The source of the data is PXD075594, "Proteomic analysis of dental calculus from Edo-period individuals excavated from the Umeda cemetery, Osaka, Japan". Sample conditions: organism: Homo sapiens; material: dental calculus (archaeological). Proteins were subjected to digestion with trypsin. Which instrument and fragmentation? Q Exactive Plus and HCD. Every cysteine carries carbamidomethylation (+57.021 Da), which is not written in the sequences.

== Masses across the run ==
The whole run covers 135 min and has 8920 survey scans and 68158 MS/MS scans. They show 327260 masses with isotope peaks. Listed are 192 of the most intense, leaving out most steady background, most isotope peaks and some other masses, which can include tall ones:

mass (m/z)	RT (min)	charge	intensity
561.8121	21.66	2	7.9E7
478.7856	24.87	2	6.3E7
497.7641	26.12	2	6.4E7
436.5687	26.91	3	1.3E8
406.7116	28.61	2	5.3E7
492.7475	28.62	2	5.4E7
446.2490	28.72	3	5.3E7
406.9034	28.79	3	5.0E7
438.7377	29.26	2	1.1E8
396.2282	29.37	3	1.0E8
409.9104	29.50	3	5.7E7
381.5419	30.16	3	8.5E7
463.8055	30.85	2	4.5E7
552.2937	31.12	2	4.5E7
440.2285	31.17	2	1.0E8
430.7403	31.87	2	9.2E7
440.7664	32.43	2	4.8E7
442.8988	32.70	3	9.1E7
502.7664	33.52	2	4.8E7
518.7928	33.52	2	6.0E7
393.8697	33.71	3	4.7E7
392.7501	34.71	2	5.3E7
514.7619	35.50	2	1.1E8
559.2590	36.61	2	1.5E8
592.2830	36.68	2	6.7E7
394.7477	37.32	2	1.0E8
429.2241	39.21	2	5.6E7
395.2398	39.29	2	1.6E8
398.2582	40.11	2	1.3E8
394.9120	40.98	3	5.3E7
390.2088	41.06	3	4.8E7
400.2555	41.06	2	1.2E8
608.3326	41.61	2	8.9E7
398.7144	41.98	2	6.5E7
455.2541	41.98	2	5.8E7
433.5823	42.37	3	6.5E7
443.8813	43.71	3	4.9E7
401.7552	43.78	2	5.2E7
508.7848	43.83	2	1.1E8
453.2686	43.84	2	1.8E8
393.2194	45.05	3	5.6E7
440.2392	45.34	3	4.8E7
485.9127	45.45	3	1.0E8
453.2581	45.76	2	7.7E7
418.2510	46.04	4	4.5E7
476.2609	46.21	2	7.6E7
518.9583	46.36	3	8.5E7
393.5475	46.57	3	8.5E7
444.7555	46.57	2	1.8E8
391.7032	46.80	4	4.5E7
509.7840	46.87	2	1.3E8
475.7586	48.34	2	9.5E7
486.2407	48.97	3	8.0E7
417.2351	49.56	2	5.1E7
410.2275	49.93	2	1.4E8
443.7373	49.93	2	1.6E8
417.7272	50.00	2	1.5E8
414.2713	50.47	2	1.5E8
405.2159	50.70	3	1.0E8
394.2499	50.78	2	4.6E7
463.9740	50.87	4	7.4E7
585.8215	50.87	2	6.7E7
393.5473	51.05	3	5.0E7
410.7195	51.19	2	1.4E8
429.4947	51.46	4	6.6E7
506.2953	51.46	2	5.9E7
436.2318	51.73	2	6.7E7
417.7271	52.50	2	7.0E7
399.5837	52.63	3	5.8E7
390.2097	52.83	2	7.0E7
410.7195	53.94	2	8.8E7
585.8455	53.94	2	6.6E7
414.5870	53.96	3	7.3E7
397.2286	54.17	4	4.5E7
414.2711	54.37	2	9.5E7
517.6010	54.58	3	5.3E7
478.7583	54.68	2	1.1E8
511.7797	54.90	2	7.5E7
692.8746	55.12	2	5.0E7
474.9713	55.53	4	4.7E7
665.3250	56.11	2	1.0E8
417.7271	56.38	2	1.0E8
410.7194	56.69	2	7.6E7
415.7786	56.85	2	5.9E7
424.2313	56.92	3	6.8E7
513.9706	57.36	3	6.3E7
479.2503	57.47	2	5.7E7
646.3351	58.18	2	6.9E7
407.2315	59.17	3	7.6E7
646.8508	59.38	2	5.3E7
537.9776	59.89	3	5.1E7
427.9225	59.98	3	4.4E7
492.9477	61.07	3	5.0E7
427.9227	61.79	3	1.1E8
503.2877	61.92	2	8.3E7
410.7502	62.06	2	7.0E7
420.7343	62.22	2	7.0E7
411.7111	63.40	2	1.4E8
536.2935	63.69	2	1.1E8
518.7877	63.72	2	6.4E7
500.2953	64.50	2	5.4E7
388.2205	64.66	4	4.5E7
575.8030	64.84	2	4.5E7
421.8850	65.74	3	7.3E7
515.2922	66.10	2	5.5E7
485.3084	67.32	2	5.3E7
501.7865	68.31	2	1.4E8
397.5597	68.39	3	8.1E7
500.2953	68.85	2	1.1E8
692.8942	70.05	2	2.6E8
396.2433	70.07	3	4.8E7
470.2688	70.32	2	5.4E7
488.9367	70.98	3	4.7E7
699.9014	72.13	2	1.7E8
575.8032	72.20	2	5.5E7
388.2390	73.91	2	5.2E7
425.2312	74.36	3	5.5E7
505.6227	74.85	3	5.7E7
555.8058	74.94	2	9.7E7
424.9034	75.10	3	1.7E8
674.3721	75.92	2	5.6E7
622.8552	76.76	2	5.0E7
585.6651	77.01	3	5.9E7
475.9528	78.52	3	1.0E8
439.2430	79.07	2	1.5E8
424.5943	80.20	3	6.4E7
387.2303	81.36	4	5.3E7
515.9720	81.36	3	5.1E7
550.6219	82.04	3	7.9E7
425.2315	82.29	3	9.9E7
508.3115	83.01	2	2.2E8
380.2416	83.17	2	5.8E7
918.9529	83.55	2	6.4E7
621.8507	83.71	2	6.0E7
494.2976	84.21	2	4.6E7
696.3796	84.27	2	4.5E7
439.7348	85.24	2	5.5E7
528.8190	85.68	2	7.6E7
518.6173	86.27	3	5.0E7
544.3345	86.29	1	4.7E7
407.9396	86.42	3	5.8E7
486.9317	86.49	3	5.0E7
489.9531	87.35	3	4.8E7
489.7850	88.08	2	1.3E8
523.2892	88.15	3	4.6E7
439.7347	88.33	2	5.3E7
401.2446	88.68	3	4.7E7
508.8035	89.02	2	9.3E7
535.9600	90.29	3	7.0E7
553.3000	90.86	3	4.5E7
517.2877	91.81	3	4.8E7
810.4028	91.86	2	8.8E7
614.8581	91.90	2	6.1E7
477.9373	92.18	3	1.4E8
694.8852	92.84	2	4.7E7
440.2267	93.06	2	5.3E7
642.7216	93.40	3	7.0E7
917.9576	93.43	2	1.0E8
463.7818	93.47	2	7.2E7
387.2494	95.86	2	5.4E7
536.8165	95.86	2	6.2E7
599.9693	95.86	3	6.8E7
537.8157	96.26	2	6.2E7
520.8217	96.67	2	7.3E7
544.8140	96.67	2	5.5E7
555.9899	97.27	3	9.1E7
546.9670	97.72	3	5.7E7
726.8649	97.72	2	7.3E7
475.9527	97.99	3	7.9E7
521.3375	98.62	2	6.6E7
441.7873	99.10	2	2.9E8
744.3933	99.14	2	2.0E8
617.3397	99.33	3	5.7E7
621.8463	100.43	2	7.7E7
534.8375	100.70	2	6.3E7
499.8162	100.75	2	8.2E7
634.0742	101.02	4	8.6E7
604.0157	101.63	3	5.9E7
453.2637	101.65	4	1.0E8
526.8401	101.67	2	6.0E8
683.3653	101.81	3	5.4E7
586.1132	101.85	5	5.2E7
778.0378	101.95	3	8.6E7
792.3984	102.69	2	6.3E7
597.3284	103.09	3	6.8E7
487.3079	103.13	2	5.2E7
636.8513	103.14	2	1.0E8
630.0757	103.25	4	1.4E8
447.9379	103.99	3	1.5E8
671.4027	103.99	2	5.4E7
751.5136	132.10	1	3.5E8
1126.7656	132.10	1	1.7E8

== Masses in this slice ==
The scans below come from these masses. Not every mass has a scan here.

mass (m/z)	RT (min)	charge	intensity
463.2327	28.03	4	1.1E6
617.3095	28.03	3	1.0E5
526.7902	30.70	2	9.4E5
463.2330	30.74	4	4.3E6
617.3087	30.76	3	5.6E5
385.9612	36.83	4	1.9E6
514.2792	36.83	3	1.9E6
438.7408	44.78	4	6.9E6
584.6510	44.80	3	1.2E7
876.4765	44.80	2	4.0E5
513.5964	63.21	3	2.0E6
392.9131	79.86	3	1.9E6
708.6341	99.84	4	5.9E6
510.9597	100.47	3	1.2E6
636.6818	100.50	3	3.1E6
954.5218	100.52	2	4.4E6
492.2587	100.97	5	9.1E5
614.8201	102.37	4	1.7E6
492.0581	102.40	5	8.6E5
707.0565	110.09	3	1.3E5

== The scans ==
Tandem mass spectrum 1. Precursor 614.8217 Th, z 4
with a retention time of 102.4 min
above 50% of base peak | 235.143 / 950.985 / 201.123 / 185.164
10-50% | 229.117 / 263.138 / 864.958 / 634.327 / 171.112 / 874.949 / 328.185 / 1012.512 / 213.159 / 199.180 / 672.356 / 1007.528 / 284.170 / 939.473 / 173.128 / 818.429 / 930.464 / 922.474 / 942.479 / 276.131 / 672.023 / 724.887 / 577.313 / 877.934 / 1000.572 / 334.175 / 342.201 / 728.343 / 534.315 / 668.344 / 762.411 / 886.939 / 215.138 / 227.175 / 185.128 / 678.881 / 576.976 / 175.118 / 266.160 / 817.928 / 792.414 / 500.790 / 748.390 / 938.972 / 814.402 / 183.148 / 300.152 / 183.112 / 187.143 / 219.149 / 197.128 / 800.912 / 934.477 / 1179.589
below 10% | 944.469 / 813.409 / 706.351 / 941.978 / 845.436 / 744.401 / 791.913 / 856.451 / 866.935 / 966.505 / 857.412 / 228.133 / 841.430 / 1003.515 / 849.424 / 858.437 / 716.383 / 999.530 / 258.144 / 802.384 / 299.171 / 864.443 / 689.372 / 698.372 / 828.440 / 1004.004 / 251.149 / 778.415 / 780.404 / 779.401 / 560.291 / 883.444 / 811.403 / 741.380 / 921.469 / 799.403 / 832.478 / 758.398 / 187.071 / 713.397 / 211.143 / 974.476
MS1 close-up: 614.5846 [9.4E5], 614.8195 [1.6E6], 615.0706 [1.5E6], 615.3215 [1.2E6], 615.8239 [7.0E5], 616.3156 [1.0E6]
Matched peaks: 284.170 (y2), 534.315 (y4), 883.444 (y7), 1179.589 (y11), 668.344 (y12++), 724.887 (y13++), 817.928 (y14++), 874.949 (y15++), 938.972 (y16++), 1012.512 (y17++), 263.138 (b2), 334.175 (b3), 266.160 (y2-H2O), 716.383 (y13-NH3++), 930.464 (y16-NH3++), 1003.515 (y17-H2O++), 1004.004 (y17-NH3++), 235.143 (a2), 818.429 (y14++ isotope), 939.473 (y16++ isotope)
Match: YVAVFQNWLRPAGASFDHLHK
Confidence in the match: 99%

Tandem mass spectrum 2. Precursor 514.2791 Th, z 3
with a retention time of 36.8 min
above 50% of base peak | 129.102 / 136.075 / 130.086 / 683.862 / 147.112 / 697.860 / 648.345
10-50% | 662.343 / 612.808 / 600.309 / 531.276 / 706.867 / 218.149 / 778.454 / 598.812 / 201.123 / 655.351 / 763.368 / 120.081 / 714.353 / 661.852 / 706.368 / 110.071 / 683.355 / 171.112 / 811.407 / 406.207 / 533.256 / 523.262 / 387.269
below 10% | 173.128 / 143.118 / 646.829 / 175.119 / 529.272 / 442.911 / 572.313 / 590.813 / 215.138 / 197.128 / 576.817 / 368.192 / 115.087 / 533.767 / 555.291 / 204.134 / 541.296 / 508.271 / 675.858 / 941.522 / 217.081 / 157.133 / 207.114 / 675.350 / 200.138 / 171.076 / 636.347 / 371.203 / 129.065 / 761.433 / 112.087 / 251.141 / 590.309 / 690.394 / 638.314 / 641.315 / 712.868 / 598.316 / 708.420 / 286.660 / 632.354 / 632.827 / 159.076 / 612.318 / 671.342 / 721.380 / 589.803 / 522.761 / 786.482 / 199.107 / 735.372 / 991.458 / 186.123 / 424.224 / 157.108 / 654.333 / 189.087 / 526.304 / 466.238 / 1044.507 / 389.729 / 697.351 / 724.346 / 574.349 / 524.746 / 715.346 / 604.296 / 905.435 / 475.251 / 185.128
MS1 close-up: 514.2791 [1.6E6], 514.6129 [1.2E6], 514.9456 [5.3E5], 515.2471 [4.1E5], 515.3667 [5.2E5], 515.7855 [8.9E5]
Matched peaks: 147.112 (y1), 218.149 (y2), 778.454 (y7), 389.729 (y7++), 941.522 (y8), 442.911 (y12+++), 721.380 (y13++), 371.203 (b3), 529.272 (b5), 600.309 (b6), 763.368 (b7), 531.276 (b10++), 612.808 (b11++), 662.343 (b12++), 697.860 (b13++), 129.102 (y1-H2O), 130.086 (y1-NH3), 200.138 (y2-H2O), 201.123 (y2-NH3), 690.394 (y6-NH3), 761.433 (y7-NH3), 655.351 (y12-NH3++), 712.868 (y13-NH3++), 522.761 (b10-NH3++), 604.296 (b11-NH3++), 572.313 (a6), 735.372 (a7), 508.271 (prec-H2O+++), 143.118 (int. VA-CO), 159.076 (int. SA), 171.112 (int. VA), 112.087 (R-NH3 immonium), 136.075 (Y immonium)
Match: VDRSAAYAARYVAK
Confidence in the match: 99%

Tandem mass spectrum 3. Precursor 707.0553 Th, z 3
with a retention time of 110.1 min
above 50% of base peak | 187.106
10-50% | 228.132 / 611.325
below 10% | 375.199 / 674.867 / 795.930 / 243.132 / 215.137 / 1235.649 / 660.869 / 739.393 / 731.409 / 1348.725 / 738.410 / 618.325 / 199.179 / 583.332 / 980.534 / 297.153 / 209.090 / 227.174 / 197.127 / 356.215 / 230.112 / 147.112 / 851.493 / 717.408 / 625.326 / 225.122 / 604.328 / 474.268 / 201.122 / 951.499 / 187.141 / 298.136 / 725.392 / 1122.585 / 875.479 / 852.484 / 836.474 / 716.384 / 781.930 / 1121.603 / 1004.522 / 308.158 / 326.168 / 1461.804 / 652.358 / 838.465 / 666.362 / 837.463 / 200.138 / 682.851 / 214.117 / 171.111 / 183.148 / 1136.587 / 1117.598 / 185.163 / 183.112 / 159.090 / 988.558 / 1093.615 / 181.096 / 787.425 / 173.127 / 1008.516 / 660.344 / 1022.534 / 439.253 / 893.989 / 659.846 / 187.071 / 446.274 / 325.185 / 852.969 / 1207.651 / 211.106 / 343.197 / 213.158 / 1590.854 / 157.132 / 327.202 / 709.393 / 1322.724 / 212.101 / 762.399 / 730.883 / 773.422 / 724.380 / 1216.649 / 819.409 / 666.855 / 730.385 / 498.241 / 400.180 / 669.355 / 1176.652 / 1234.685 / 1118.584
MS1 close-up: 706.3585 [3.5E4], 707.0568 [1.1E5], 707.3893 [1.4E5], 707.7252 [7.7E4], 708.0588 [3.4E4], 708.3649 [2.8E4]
Matched peaks: 187.106 (y2), 669.355 (y19+++), 228.132 (b2), 375.199 (b3), 474.268 (b4), 611.325 (b5), 836.474 (b7), 951.499 (b8), 1022.534 (b9), 1136.587 (b11), 1235.649 (b12), 618.325 (b12++), 1348.725 (b13), 674.867 (b13++), 1461.804 (b14), 731.409 (b14++), 1590.854 (b15), 795.930 (b15++), 297.153 (y3-H2O), 298.136 (y3-NH3), 211.106 (b2-NH3), 1004.522 (b9-H2O), 893.989 (b17-H2O++), 200.138 (a2), 446.274 (a4), 583.332 (a5), 1207.651 (a12), 185.163 (int. VL-CO), 187.071 (int. DA), 187.141 (int. LT-CO), 197.127 (int. LT-H2O), 199.179 (int. LL-CO), 212.101 (int. TQ-H2O), 213.158 (int. VL), 214.117 (int. GGV), 215.137 (int. LT), 225.122 (int. LE-H2O), 227.174 (int. LL), 230.112 (int. TQ), 243.132 (int. LE), 325.185 (int. LTQ-H2O), 327.202 (int. GGVL), 343.197 (int. LTQ), 356.215 (int. LLE), 498.241 (int. NFVH)
Match: INFVHPKDAGGVLLELTQPA
Confidence in the match: 99%

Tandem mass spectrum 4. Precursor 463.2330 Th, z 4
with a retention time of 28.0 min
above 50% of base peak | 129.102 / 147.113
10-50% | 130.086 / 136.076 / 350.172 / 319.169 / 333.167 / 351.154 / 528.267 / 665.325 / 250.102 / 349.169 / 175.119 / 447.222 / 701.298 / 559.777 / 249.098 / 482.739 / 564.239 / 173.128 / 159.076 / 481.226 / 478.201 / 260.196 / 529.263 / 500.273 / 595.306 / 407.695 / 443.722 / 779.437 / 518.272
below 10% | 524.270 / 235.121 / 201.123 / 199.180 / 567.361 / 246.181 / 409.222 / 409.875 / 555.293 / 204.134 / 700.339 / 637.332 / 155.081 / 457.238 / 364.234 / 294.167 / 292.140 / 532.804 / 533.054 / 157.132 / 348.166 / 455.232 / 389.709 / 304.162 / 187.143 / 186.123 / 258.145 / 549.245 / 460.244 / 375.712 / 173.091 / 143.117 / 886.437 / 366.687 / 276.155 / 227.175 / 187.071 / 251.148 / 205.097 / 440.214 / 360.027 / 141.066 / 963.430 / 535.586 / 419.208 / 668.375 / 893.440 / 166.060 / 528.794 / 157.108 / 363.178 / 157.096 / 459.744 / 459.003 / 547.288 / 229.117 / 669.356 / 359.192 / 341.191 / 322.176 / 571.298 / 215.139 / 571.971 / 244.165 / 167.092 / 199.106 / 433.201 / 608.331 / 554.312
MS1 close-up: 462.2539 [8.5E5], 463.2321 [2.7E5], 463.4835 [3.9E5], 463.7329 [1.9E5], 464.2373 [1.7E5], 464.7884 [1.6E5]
Matched peaks: 147.113 (y1), 246.181 (y2), 524.270 (y4), 595.306 (y5), 366.687 (y6++), 886.437 (y8), 443.722 (y8++), 294.167 (b2), 229.117 (b3++), 528.267 (b4), 665.325 (b5), 333.167 (b5++), 389.709 (b6++), 893.440 (b7), 447.222 (b7++), 482.739 (b8++), 559.777 (b10++), 419.208 (b11+++), 481.226 (b13+++), 535.586 (b14+++), 129.102 (y1-H2O), 130.086 (y1-NH3), 276.155 (b2-H2O), 500.273 (a4), 637.332 (a5), 292.140 (int. PGH), 363.178 (int. APGH), 478.201 (int. PGHAD), 136.076 (Y immonium)
Match: RHYAHIDAPGHADYVK
Confidence in the match: 99%

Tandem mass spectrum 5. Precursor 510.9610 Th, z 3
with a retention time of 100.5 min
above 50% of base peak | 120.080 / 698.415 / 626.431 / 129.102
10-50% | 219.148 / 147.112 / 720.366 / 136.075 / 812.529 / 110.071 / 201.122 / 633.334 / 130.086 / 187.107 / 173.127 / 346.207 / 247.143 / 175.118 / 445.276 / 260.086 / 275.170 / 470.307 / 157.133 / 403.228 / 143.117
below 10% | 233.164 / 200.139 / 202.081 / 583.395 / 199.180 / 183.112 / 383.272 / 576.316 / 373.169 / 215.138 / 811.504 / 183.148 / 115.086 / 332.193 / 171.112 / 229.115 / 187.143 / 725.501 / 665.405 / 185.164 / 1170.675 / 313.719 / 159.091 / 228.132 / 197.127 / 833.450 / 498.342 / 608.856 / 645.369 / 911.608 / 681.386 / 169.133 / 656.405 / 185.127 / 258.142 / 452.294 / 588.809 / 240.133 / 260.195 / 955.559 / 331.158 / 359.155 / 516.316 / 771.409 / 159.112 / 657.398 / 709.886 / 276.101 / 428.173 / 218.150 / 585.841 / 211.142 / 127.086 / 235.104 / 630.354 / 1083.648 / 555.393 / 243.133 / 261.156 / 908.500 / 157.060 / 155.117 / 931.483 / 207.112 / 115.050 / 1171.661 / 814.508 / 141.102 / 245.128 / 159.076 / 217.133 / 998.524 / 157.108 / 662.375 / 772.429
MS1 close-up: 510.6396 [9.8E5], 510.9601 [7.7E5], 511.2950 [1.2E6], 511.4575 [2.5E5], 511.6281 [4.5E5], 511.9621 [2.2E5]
Matched peaks: 147.112 (y1), 218.150 (y2), 275.170 (y3), 346.207 (y4), 445.276 (y5), 576.316 (y6), 633.334 (y7), 720.366 (y8), 833.450 (y9), 383.272 (b3), 470.307 (b4), 583.395 (b5), 698.415 (b6), 811.504 (b7), 955.559 (b9), 129.102 (y1-H2O), 130.086 (y1-NH3), 200.139 (y2-H2O), 201.122 (y2-NH3), 258.142 (y3-NH3), 127.086 (b2-NH3++), 452.294 (b4-H2O), 681.386 (b6-NH3), 555.393 (a5), 228.132 (int. VAG), 276.101 (int. SGM), 373.169 (int. DLSG)
Match: RLISLDLSGMVAGAK
Confidence in the match: 99%

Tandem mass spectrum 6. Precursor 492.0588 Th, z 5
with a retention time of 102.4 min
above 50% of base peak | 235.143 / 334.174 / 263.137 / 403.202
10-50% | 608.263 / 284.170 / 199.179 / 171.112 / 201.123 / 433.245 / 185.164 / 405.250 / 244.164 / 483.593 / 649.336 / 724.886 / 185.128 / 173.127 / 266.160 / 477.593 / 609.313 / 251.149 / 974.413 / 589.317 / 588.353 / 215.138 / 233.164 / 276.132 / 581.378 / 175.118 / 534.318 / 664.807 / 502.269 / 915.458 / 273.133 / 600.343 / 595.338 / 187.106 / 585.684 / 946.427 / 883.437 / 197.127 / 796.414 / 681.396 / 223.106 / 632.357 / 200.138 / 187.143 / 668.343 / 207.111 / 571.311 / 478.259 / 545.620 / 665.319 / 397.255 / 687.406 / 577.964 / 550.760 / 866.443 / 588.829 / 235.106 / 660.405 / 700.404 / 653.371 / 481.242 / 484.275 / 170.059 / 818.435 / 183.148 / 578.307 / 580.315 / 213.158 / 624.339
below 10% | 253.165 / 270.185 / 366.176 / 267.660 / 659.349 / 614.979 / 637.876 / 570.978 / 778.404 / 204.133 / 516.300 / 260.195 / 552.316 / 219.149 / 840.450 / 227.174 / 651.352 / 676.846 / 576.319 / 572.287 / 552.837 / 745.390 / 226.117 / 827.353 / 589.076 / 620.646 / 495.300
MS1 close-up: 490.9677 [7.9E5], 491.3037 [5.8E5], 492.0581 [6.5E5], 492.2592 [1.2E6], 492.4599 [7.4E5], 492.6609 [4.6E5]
The same neutral mass as scan 1, in a different charge state and at about the same time. Recurring here: that scan's b2, b3, y2, y4, y7, y12++ and y13++.
Matched peaks: 284.170 (y2), 397.255 (y3), 534.318 (y4), 267.660 (y4++), 649.336 (y5), 796.414 (y6), 883.437 (y7), 668.343 (y12++), 724.886 (y13++), 483.593 (y13+++), 545.620 (y14+++), 263.137 (b2), 334.174 (b3), 433.245 (b4), 580.315 (b5), 266.160 (y2-H2O), 516.300 (y4-H2O), 778.404 (y6-H2O), 659.349 (y12-H2O++), 866.443 (y15-NH3++), 235.143 (a2), 405.250 (a4), 552.316 (a5), 226.117 (int. PAG), 366.176 (int. DHL)
Match: YVAVFQNWLRPAGASFDHLHK
Confidence in the match: 99%

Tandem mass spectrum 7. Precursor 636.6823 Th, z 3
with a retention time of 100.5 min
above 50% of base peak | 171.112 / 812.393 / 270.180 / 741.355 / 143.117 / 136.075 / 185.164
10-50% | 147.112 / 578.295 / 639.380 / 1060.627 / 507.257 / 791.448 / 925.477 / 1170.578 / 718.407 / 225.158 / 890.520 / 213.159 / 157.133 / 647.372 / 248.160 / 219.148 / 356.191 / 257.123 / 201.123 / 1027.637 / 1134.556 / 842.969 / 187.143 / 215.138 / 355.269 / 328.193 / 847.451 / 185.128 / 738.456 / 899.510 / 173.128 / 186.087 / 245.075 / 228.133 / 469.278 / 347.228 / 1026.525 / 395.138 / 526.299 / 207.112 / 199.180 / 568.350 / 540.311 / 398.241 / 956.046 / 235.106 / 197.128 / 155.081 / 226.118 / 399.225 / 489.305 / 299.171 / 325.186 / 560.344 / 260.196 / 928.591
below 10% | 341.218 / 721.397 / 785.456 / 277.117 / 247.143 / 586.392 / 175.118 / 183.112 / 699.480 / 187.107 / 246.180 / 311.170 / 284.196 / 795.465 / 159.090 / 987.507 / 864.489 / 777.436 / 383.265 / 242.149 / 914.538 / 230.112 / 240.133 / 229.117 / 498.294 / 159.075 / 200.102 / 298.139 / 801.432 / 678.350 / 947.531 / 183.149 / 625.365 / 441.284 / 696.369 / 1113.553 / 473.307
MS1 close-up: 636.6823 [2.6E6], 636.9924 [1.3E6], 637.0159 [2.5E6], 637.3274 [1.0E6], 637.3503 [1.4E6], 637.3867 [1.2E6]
Matched peaks: 147.112 (y1), 248.160 (y2), 347.228 (y3), 507.257 (y4), 578.295 (y5), 741.355 (y6), 812.393 (y7), 925.477 (y8), 1026.525 (y9), 1113.553 (y10), 1170.578 (y11), 171.112 (b2), 270.180 (b3), 383.265 (b4), 639.380 (b8), 795.465 (b10), 864.489 (b11-H2O), 143.117 (a2), 355.269 (a4), 157.133 (int. LA-CO), 173.128 (int. VT-CO), 183.112 (int. VT-H2O), 185.128 (int. LA), 185.164 (int. VI-CO), 186.087 (int. GAG), 187.143 (int. TL-CO), 197.128 (int. TL-H2O), 200.102 (int. AGA), 201.123 (int. VT), 207.112 (int. AY-CO), 213.159 (int. VI), 215.138 (int. TL), 228.133 (int. GAV), 235.106 (int. AY), 242.149 (int. IGA), 257.123 (int. GAGA), 284.196 (int. AVI), 299.171 (int. IGAG), 341.218 (int. AVIG), 395.138 (int. YAC), 136.075 (Y immonium)
Match: VAVIGAGAVGSTLAYACVTK
Confidence in the match: 99%

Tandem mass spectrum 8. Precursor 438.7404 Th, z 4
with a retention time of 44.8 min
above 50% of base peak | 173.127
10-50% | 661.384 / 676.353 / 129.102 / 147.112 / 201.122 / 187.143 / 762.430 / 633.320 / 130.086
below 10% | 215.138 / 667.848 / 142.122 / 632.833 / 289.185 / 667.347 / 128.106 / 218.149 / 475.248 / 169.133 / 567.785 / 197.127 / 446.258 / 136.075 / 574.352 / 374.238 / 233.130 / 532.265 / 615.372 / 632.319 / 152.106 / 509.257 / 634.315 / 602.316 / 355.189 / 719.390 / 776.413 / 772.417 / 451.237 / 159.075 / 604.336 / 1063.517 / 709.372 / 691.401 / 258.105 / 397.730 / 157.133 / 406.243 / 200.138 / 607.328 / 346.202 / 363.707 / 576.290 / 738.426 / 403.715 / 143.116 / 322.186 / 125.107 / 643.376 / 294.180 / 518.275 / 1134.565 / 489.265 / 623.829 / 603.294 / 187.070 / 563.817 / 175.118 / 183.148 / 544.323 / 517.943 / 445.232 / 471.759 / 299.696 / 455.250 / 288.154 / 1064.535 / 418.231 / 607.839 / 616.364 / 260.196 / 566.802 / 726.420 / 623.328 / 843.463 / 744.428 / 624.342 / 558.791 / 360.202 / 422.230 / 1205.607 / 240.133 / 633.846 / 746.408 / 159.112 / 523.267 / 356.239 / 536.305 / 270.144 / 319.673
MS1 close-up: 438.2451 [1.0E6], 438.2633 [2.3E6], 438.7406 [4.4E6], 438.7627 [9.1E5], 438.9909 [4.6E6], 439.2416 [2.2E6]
Matched peaks: 147.112 (y1), 218.149 (y2), 289.185 (y3), 418.231 (y4), 475.248 (y5), 576.290 (y6), 633.320 (y7), 746.408 (y8), 843.463 (y9), 422.230 (y9++), 604.336 (y12++), 632.833 (y13++), 676.353 (y14++), 451.237 (y14+++), 776.413 (y16++), 517.943 (y16+++), 201.122 (b2), 288.154 (b3), 455.250 (b9++), 129.102 (y1-H2O), 130.086 (y1-NH3), 200.138 (y2-H2O), 623.829 (y13-H2O++), 667.347 (y14-H2O++), 667.848 (y14-NH3++), 270.144 (b3-H2O), 173.127 (a2), 159.075 (int. GT), 187.070 (int. GE), 258.105 (int. GEA), 518.275 (y16+++ isotope)
Match: SISLSGHRAPIGTGEAAK
Confidence in the match: 99%

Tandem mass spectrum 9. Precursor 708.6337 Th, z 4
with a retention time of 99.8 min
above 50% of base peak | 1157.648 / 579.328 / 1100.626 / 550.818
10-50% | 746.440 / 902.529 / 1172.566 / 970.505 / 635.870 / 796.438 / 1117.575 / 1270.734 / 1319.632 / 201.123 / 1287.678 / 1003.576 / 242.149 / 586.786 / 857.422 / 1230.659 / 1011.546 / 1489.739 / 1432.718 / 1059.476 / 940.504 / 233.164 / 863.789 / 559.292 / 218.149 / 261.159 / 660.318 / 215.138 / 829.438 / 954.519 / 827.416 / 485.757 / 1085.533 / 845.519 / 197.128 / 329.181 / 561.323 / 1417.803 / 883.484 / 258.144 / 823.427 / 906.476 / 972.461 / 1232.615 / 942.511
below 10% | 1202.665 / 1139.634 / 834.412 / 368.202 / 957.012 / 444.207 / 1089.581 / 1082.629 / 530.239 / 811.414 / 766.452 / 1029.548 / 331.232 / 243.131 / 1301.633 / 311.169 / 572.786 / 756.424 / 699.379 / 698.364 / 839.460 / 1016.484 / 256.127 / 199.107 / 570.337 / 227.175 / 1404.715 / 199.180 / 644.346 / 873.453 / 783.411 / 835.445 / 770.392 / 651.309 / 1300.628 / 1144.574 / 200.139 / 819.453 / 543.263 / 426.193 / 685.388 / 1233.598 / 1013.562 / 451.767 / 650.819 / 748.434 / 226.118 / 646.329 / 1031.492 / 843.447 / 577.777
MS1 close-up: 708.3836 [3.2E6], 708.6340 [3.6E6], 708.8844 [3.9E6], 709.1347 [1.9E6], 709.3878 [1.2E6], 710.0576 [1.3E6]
Matched peaks: 218.149 (y2), 331.232 (y3), 561.323 (y5), 746.440 (y7), 902.529 (y9), 451.767 (y9++), 1003.576 (y10), 1100.626 (y11), 550.818 (y11++), 1157.648 (y12), 579.328 (y12++), 1270.734 (y13), 635.870 (y13++), 1417.803 (y14), 796.438 (y23+++), 863.789 (y25+++), 242.149 (b3), 329.181 (b4), 444.207 (b5), 1300.628 (b13), 650.819 (b13++), 200.139 (y2-H2O), 201.123 (y2-NH3), 1139.634 (y12-H2O), 311.169 (b4-H2O), 426.193 (b5-H2O), 199.107 (int. PT), 215.138 (int. EL-CO), 233.164 (int. FL-CO), 243.131 (int. EL), 256.127 (int. PTG), 258.144 (int. GIS), 261.159 (int. FL), 368.202 (int. PNR), 1301.633 (b13 isotope)
Match: AGISDPNRPTGSFLFLGPTGVGKTELAK at M+1
Confidence in the match: 80%
Other candidates: AGISDPDRPTGSFLFLGPTGVGKTELAK [10%]

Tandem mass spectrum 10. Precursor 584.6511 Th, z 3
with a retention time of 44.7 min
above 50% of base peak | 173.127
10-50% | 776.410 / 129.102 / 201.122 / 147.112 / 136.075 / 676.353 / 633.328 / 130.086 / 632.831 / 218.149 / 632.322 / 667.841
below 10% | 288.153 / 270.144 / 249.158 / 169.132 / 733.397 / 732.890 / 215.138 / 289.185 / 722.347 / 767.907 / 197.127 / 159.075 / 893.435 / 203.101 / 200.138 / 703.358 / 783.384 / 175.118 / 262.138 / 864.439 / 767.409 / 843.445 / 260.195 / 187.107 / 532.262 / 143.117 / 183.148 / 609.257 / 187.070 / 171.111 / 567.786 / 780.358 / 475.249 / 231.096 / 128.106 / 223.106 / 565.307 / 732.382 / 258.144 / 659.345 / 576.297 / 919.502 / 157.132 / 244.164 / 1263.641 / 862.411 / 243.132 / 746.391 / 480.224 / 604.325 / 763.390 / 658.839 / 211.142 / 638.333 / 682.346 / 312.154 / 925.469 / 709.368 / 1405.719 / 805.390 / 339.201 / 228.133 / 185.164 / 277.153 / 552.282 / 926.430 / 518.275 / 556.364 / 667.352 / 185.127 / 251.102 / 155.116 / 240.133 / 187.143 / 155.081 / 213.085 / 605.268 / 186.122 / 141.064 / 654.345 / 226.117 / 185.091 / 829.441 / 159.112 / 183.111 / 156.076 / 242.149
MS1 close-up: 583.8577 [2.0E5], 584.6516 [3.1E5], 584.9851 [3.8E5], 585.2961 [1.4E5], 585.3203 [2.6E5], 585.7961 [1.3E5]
The same neutral mass as scan 8, at another charge and at about the same time. Recurring here: that scan's y6, y7, y8, y9, y12++, y13++, y14++ and y16++.
Matched peaks: 147.112 (y1), 218.149 (y2), 289.185 (y3), 475.249 (y5), 576.297 (y6), 633.328 (y7), 746.391 (y8), 843.445 (y9), 604.325 (y12++), 632.831 (y13++), 676.353 (y14++), 732.890 (y15++), 776.410 (y16++), 201.122 (b2), 288.153 (b3), 682.346 (b7), 732.382 (b15++), 767.907 (b16++), 129.102 (y1-H2O), 130.086 (y1-NH3), 200.138 (y2-H2O), 667.352 (y14-H2O++), 667.841 (y14-NH3++), 767.409 (y16-H2O++), 183.111 (b2-H2O), 270.144 (b3-H2O), 659.345 (b14-NH3++), 173.127 (a2), 141.064 (int. GT-H2O), 143.117 (int. IG-CO), 159.075 (int. GT), 171.111 (int. IG), 183.148 (int. PI-CO), 187.070 (int. GE), 211.142 (int. PI), 240.133 (int. LSG-H2O), 258.144 (int. LSG), 339.201 (int. APIG), 733.397 (y15++ isotope)
Match: SISLSGHRAPIGTGEAAK
Confidence in the match: 99%

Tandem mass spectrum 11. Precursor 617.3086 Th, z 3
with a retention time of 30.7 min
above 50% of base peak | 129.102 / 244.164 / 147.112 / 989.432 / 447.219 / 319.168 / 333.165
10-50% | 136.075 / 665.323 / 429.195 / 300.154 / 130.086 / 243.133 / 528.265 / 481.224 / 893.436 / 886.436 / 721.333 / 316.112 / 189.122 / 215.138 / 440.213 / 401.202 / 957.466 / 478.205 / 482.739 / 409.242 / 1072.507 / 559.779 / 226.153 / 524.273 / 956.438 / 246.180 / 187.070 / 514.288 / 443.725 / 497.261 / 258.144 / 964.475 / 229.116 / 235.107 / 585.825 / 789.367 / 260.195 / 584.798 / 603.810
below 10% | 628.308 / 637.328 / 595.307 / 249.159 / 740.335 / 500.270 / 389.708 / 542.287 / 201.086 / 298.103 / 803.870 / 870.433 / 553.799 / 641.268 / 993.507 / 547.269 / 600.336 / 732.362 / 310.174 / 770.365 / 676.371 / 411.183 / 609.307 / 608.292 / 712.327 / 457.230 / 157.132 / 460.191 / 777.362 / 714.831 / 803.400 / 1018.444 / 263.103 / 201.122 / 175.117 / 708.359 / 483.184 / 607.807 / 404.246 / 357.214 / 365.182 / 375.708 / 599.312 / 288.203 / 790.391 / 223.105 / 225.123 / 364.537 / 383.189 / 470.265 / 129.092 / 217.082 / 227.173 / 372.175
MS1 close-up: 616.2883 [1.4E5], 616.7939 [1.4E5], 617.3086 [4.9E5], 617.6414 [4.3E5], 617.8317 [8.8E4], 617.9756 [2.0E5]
The same neutral mass as scan 4, at another charge, but 3 min later. The peaks in common include scan 4's b8++, b10++, y1, y2, y4, y5, y8 and y8++.
Matched peaks: 147.112 (y1), 246.180 (y2), 409.242 (y3), 524.273 (y4), 595.307 (y5), 732.362 (y6), 886.436 (y8), 443.725 (y8++), 957.466 (y9), 1072.507 (y10), 457.230 (b3), 229.116 (b3++), 528.265 (b4), 665.323 (b5), 333.165 (b5++), 389.708 (b6++), 893.436 (b7), 447.219 (b7++), 964.475 (b8), 482.739 (b8++), 559.779 (b10++), 628.308 (b11++), 721.333 (b13++), 129.102 (y1-H2O), 130.086 (y1-NH3), 770.365 (y14-NH3++), 712.327 (b13-H2O++), 500.270 (a4), 637.328 (a5), 300.154 (int. IDA), 478.205 (int. PGHAD), 641.268 (int. PGHADY), 136.075 (Y immonium)
Match: RHYAHIDAPGHADYVK
Confidence in the match: 99%

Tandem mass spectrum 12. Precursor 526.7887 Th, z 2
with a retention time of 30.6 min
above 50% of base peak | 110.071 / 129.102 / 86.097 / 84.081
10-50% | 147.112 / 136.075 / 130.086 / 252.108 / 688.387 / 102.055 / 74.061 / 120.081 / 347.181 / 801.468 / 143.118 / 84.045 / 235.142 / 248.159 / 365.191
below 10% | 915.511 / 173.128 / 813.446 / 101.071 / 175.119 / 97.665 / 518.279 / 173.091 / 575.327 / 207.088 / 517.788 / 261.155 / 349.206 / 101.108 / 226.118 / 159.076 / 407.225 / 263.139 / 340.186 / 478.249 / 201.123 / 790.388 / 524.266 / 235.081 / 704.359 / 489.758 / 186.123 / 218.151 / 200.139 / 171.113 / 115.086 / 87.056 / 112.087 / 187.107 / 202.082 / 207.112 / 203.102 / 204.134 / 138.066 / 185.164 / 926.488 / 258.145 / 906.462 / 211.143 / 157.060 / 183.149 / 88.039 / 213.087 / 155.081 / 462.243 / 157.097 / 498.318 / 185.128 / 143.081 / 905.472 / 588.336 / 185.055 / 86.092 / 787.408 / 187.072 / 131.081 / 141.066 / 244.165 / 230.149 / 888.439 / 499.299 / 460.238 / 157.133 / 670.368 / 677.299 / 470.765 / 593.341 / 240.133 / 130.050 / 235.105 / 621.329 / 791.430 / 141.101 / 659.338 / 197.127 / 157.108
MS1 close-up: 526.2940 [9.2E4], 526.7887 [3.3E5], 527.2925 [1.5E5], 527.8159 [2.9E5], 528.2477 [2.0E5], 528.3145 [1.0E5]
Matched peaks: 147.112 (y1), 248.159 (y2), 349.206 (y3), 478.249 (y4), 688.387 (y6), 801.468 (y7), 915.511 (y8), 252.108 (b2), 365.191 (b3), 462.243 (b4), 575.327 (b5), 906.462 (b8), 129.102 (y1-H2O), 130.086 (y1-NH3), 230.149 (y2-H2O), 460.238 (y4-H2O), 670.368 (y6-H2O), 235.081 (b2-NH3), 347.181 (b3-H2O), 787.408 (b7-H2O), 517.788 (prec-H2O++), 518.279 (prec-NH3++), 183.149 (int. LP-CO), 203.102 (int. TT), 211.143 (int. LP), 340.186 (int. PIE), 74.061 (T immonium), 84.045 (E-H2O immonium), 84.081 (K-NH3 immonium), 86.097 (L/I immonium), 87.056 (N immonium), 101.108 (K immonium), 102.055 (E immonium), 110.071 (H immonium)
Match: HNLPIETTK
Confidence in the match: 99%

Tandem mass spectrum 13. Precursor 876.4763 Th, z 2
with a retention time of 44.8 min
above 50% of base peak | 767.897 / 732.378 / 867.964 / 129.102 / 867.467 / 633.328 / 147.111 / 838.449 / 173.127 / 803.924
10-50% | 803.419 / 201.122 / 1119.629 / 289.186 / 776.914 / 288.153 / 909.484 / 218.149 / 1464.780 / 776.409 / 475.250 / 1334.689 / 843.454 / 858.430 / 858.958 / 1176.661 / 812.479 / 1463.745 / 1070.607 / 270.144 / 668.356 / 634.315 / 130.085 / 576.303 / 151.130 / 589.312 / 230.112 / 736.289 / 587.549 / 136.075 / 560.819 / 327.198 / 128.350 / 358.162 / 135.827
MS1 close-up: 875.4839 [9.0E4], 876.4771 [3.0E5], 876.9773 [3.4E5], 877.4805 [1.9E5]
The same neutral mass as scan 8, in a different charge state and at about the same time. Shared peaks include scan 8's y1, y2, y3, y5, y6, y7, y9 and y16++.
Matched peaks: 147.111 (y1), 218.149 (y2), 289.186 (y3), 475.250 (y5), 576.303 (y6), 633.328 (y7), 843.454 (y9), 1070.607 (y11), 1464.780 (y15), 776.409 (y16++), 201.122 (b2), 288.153 (b3), 838.449 (b8), 909.484 (b9), 1119.629 (b11), 1176.661 (b12), 1463.745 (b15), 732.378 (b15++), 767.897 (b16++), 803.419 (b17++), 129.102 (y1-H2O), 130.085 (y1-NH3), 1334.689 (y14-NH3), 270.144 (b3-H2O), 173.127 (a2), 867.467 (prec-H2O++), 867.964 (prec-NH3++), 776.914 (y16++ isotope), 803.924 (b17++ isotope)
Match: SISLSGHRAPIGTGEAAK
Confidence in the match: 99%

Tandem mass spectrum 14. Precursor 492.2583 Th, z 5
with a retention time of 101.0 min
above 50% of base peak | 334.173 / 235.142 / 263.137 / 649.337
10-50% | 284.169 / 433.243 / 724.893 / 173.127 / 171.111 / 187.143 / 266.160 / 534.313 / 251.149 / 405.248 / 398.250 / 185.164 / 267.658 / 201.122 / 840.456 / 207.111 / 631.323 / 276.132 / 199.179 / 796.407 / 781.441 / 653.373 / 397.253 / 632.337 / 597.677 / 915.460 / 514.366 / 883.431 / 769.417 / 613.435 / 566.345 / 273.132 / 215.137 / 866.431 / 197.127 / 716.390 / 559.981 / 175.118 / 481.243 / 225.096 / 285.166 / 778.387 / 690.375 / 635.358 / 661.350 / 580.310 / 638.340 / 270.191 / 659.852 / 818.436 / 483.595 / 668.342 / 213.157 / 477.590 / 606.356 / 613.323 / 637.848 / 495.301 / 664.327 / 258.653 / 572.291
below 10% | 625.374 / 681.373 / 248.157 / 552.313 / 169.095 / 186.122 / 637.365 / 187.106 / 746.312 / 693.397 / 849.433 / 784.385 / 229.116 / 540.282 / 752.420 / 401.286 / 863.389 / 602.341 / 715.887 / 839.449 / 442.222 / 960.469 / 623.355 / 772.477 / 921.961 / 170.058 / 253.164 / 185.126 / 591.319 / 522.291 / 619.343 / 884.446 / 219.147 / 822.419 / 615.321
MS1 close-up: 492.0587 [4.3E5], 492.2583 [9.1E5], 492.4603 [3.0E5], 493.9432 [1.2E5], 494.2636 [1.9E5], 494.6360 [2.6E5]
Matched peaks: 284.169 (y2), 397.253 (y3), 534.313 (y4), 267.658 (y4++), 649.337 (y5), 796.407 (y6), 883.431 (y7), 442.222 (y7++), 668.342 (y12++), 724.893 (y13++), 483.595 (y13+++), 263.137 (b2), 334.173 (b3), 433.243 (b4), 580.310 (b5), 822.419 (b7), 266.160 (y2-H2O), 631.323 (y5-H2O), 778.387 (y6-H2O), 715.887 (y13-H2O++), 866.431 (y15-NH3++), 235.142 (a2), 405.248 (a4), 552.313 (a5), 716.390 (y13-H2O++ isotope)
Match: YVAVFQNWLRPAGASFDHLHK at M+1
Confidence in the match: 98%

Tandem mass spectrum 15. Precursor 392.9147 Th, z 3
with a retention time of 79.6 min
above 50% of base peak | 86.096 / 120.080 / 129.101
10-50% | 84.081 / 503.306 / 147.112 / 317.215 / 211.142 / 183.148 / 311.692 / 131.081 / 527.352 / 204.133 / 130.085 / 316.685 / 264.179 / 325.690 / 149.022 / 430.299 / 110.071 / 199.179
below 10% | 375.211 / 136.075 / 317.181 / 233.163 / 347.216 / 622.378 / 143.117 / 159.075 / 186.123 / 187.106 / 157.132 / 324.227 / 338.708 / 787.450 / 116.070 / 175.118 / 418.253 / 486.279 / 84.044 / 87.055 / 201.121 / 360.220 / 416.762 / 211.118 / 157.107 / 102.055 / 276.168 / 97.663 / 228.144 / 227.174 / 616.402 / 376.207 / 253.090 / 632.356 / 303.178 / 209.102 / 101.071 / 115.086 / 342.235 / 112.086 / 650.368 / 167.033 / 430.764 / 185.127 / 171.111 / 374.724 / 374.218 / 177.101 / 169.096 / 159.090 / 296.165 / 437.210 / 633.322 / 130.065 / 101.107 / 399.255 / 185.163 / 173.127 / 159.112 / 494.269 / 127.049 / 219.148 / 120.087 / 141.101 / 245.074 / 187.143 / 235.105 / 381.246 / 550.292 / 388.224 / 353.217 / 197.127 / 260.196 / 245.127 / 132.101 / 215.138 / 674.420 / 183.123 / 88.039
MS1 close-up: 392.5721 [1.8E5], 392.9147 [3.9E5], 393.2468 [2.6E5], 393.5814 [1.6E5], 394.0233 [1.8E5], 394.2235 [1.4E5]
Matched peaks: 147.112 (y1), 204.133 (y2), 317.215 (y3), 159.112 (y3++), 430.299 (y4), 527.352 (y5), 264.179 (y5++), 674.420 (y6), 228.144 (b2), 375.211 (b3), 503.306 (b4), 650.368 (b5), 325.690 (b5++), 374.218 (b6++), 129.101 (y1-H2O), 130.085 (y1-NH3), 186.123 (y2-H2O), 187.106 (y2-NH3), 211.118 (b2-NH3), 486.279 (b4-NH3), 632.356 (b5-H2O), 316.685 (b5-H2O++), 347.216 (a3), 622.378 (a5), 143.117 (int. LG-CO), 171.111 (int. LG), 183.148 (int. PL-CO), 199.179 (int. LL-CO), 211.142 (int. PL), 227.174 (int. LL), 245.127 (int. FP), 276.168 (int. FK), 324.227 (int. PLL), 381.246 (int. PLLG), 494.269 (int. AFKF), 84.081 (K-NH3 immonium), 86.096 (L/I immonium), 101.107 (K immonium), 112.086 (R-NH3 immonium), 120.080 (F immonium)
Match: RAFKFPLLGK
Confidence in the match: 99%

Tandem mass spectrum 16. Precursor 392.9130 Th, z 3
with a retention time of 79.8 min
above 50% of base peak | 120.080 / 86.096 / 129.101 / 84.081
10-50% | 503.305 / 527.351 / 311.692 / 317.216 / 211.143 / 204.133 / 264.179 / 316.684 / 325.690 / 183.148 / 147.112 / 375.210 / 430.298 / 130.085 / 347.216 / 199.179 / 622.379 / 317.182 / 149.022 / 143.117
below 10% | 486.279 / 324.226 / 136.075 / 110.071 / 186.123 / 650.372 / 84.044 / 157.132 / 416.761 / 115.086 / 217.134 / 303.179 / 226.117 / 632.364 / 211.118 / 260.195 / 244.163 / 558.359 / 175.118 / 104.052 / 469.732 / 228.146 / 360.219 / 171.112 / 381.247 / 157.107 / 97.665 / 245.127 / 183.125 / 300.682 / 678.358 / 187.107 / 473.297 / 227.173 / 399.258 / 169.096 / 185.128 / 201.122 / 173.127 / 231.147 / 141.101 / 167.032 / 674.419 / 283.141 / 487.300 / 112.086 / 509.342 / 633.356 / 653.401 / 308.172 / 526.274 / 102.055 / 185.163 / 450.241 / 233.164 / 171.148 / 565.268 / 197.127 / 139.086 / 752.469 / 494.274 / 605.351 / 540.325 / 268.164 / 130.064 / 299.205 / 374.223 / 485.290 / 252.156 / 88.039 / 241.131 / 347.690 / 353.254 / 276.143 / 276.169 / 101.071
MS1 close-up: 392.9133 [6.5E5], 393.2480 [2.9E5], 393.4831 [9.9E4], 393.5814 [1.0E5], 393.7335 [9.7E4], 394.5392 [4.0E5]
Same precursor as scan 15 and at about the same time. Recurring here: scan 15's b5++, y1, y2, y3, y4, y5, y5++ and y6.
Matched peaks: 147.112 (y1), 204.133 (y2), 317.216 (y3), 430.298 (y4), 527.351 (y5), 264.179 (y5++), 674.419 (y6), 228.146 (b2), 375.210 (b3), 503.305 (b4), 252.156 (b4++), 650.372 (b5), 325.690 (b5++), 487.300 (b8++), 129.101 (y1-H2O), 130.085 (y1-NH3), 186.123 (y2-H2O), 187.107 (y2-NH3), 299.205 (y3-H2O), 211.118 (b2-NH3), 485.290 (b4-H2O), 486.279 (b4-NH3), 632.364 (b5-H2O), 316.684 (b5-H2O++), 347.216 (a3), 622.379 (a5), 143.117 (int. LG-CO), 171.112 (int. LG), 183.148 (int. PL-CO), 199.179 (int. LL-CO), 211.143 (int. PL), 227.173 (int. LL), 245.127 (int. FP), 276.169 (int. FK), 324.226 (int. PLL), 381.247 (int. PLLG), 494.274 (int. AFKF), 84.081 (K-NH3 immonium), 86.096 (L/I immonium), 112.086 (R-NH3 immonium), 120.080 (F immonium)
Match: RAFKFPLLGK
Confidence in the match: 99%

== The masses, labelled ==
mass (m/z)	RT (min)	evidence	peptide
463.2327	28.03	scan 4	RHYAHIDAPGHADYVK
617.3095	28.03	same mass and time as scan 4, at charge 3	RHYAHIDAPGHADYVK
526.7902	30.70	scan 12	HNLPIETTK
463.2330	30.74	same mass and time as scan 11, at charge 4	RHYAHIDAPGHADYVK
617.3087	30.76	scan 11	RHYAHIDAPGHADYVK
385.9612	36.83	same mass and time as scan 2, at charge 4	VDRSAAYAARYVAK
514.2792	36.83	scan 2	VDRSAAYAARYVAK
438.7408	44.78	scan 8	SISLSGHRAPIGTGEAAK
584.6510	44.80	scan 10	SISLSGHRAPIGTGEAAK
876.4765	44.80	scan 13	SISLSGHRAPIGTGEAAK
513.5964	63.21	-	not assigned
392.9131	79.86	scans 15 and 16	RAFKFPLLGK
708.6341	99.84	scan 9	AGISDPNRPTGSFLFLGPTGVGKTELAK at M+1 (uncertain)
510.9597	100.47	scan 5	RLISLDLSGMVAGAK
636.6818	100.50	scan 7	VAVIGAGAVGSTLAYACVTK
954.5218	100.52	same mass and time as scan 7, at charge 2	VAVIGAGAVGSTLAYACVTK
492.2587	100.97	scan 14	YVAVFQNWLRPAGASFDHLHK at M+1
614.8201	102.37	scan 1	YVAVFQNWLRPAGASFDHLHK
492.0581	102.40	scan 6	YVAVFQNWLRPAGASFDHLHK
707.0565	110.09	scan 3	INFVHPKDAGGVLLELTQPA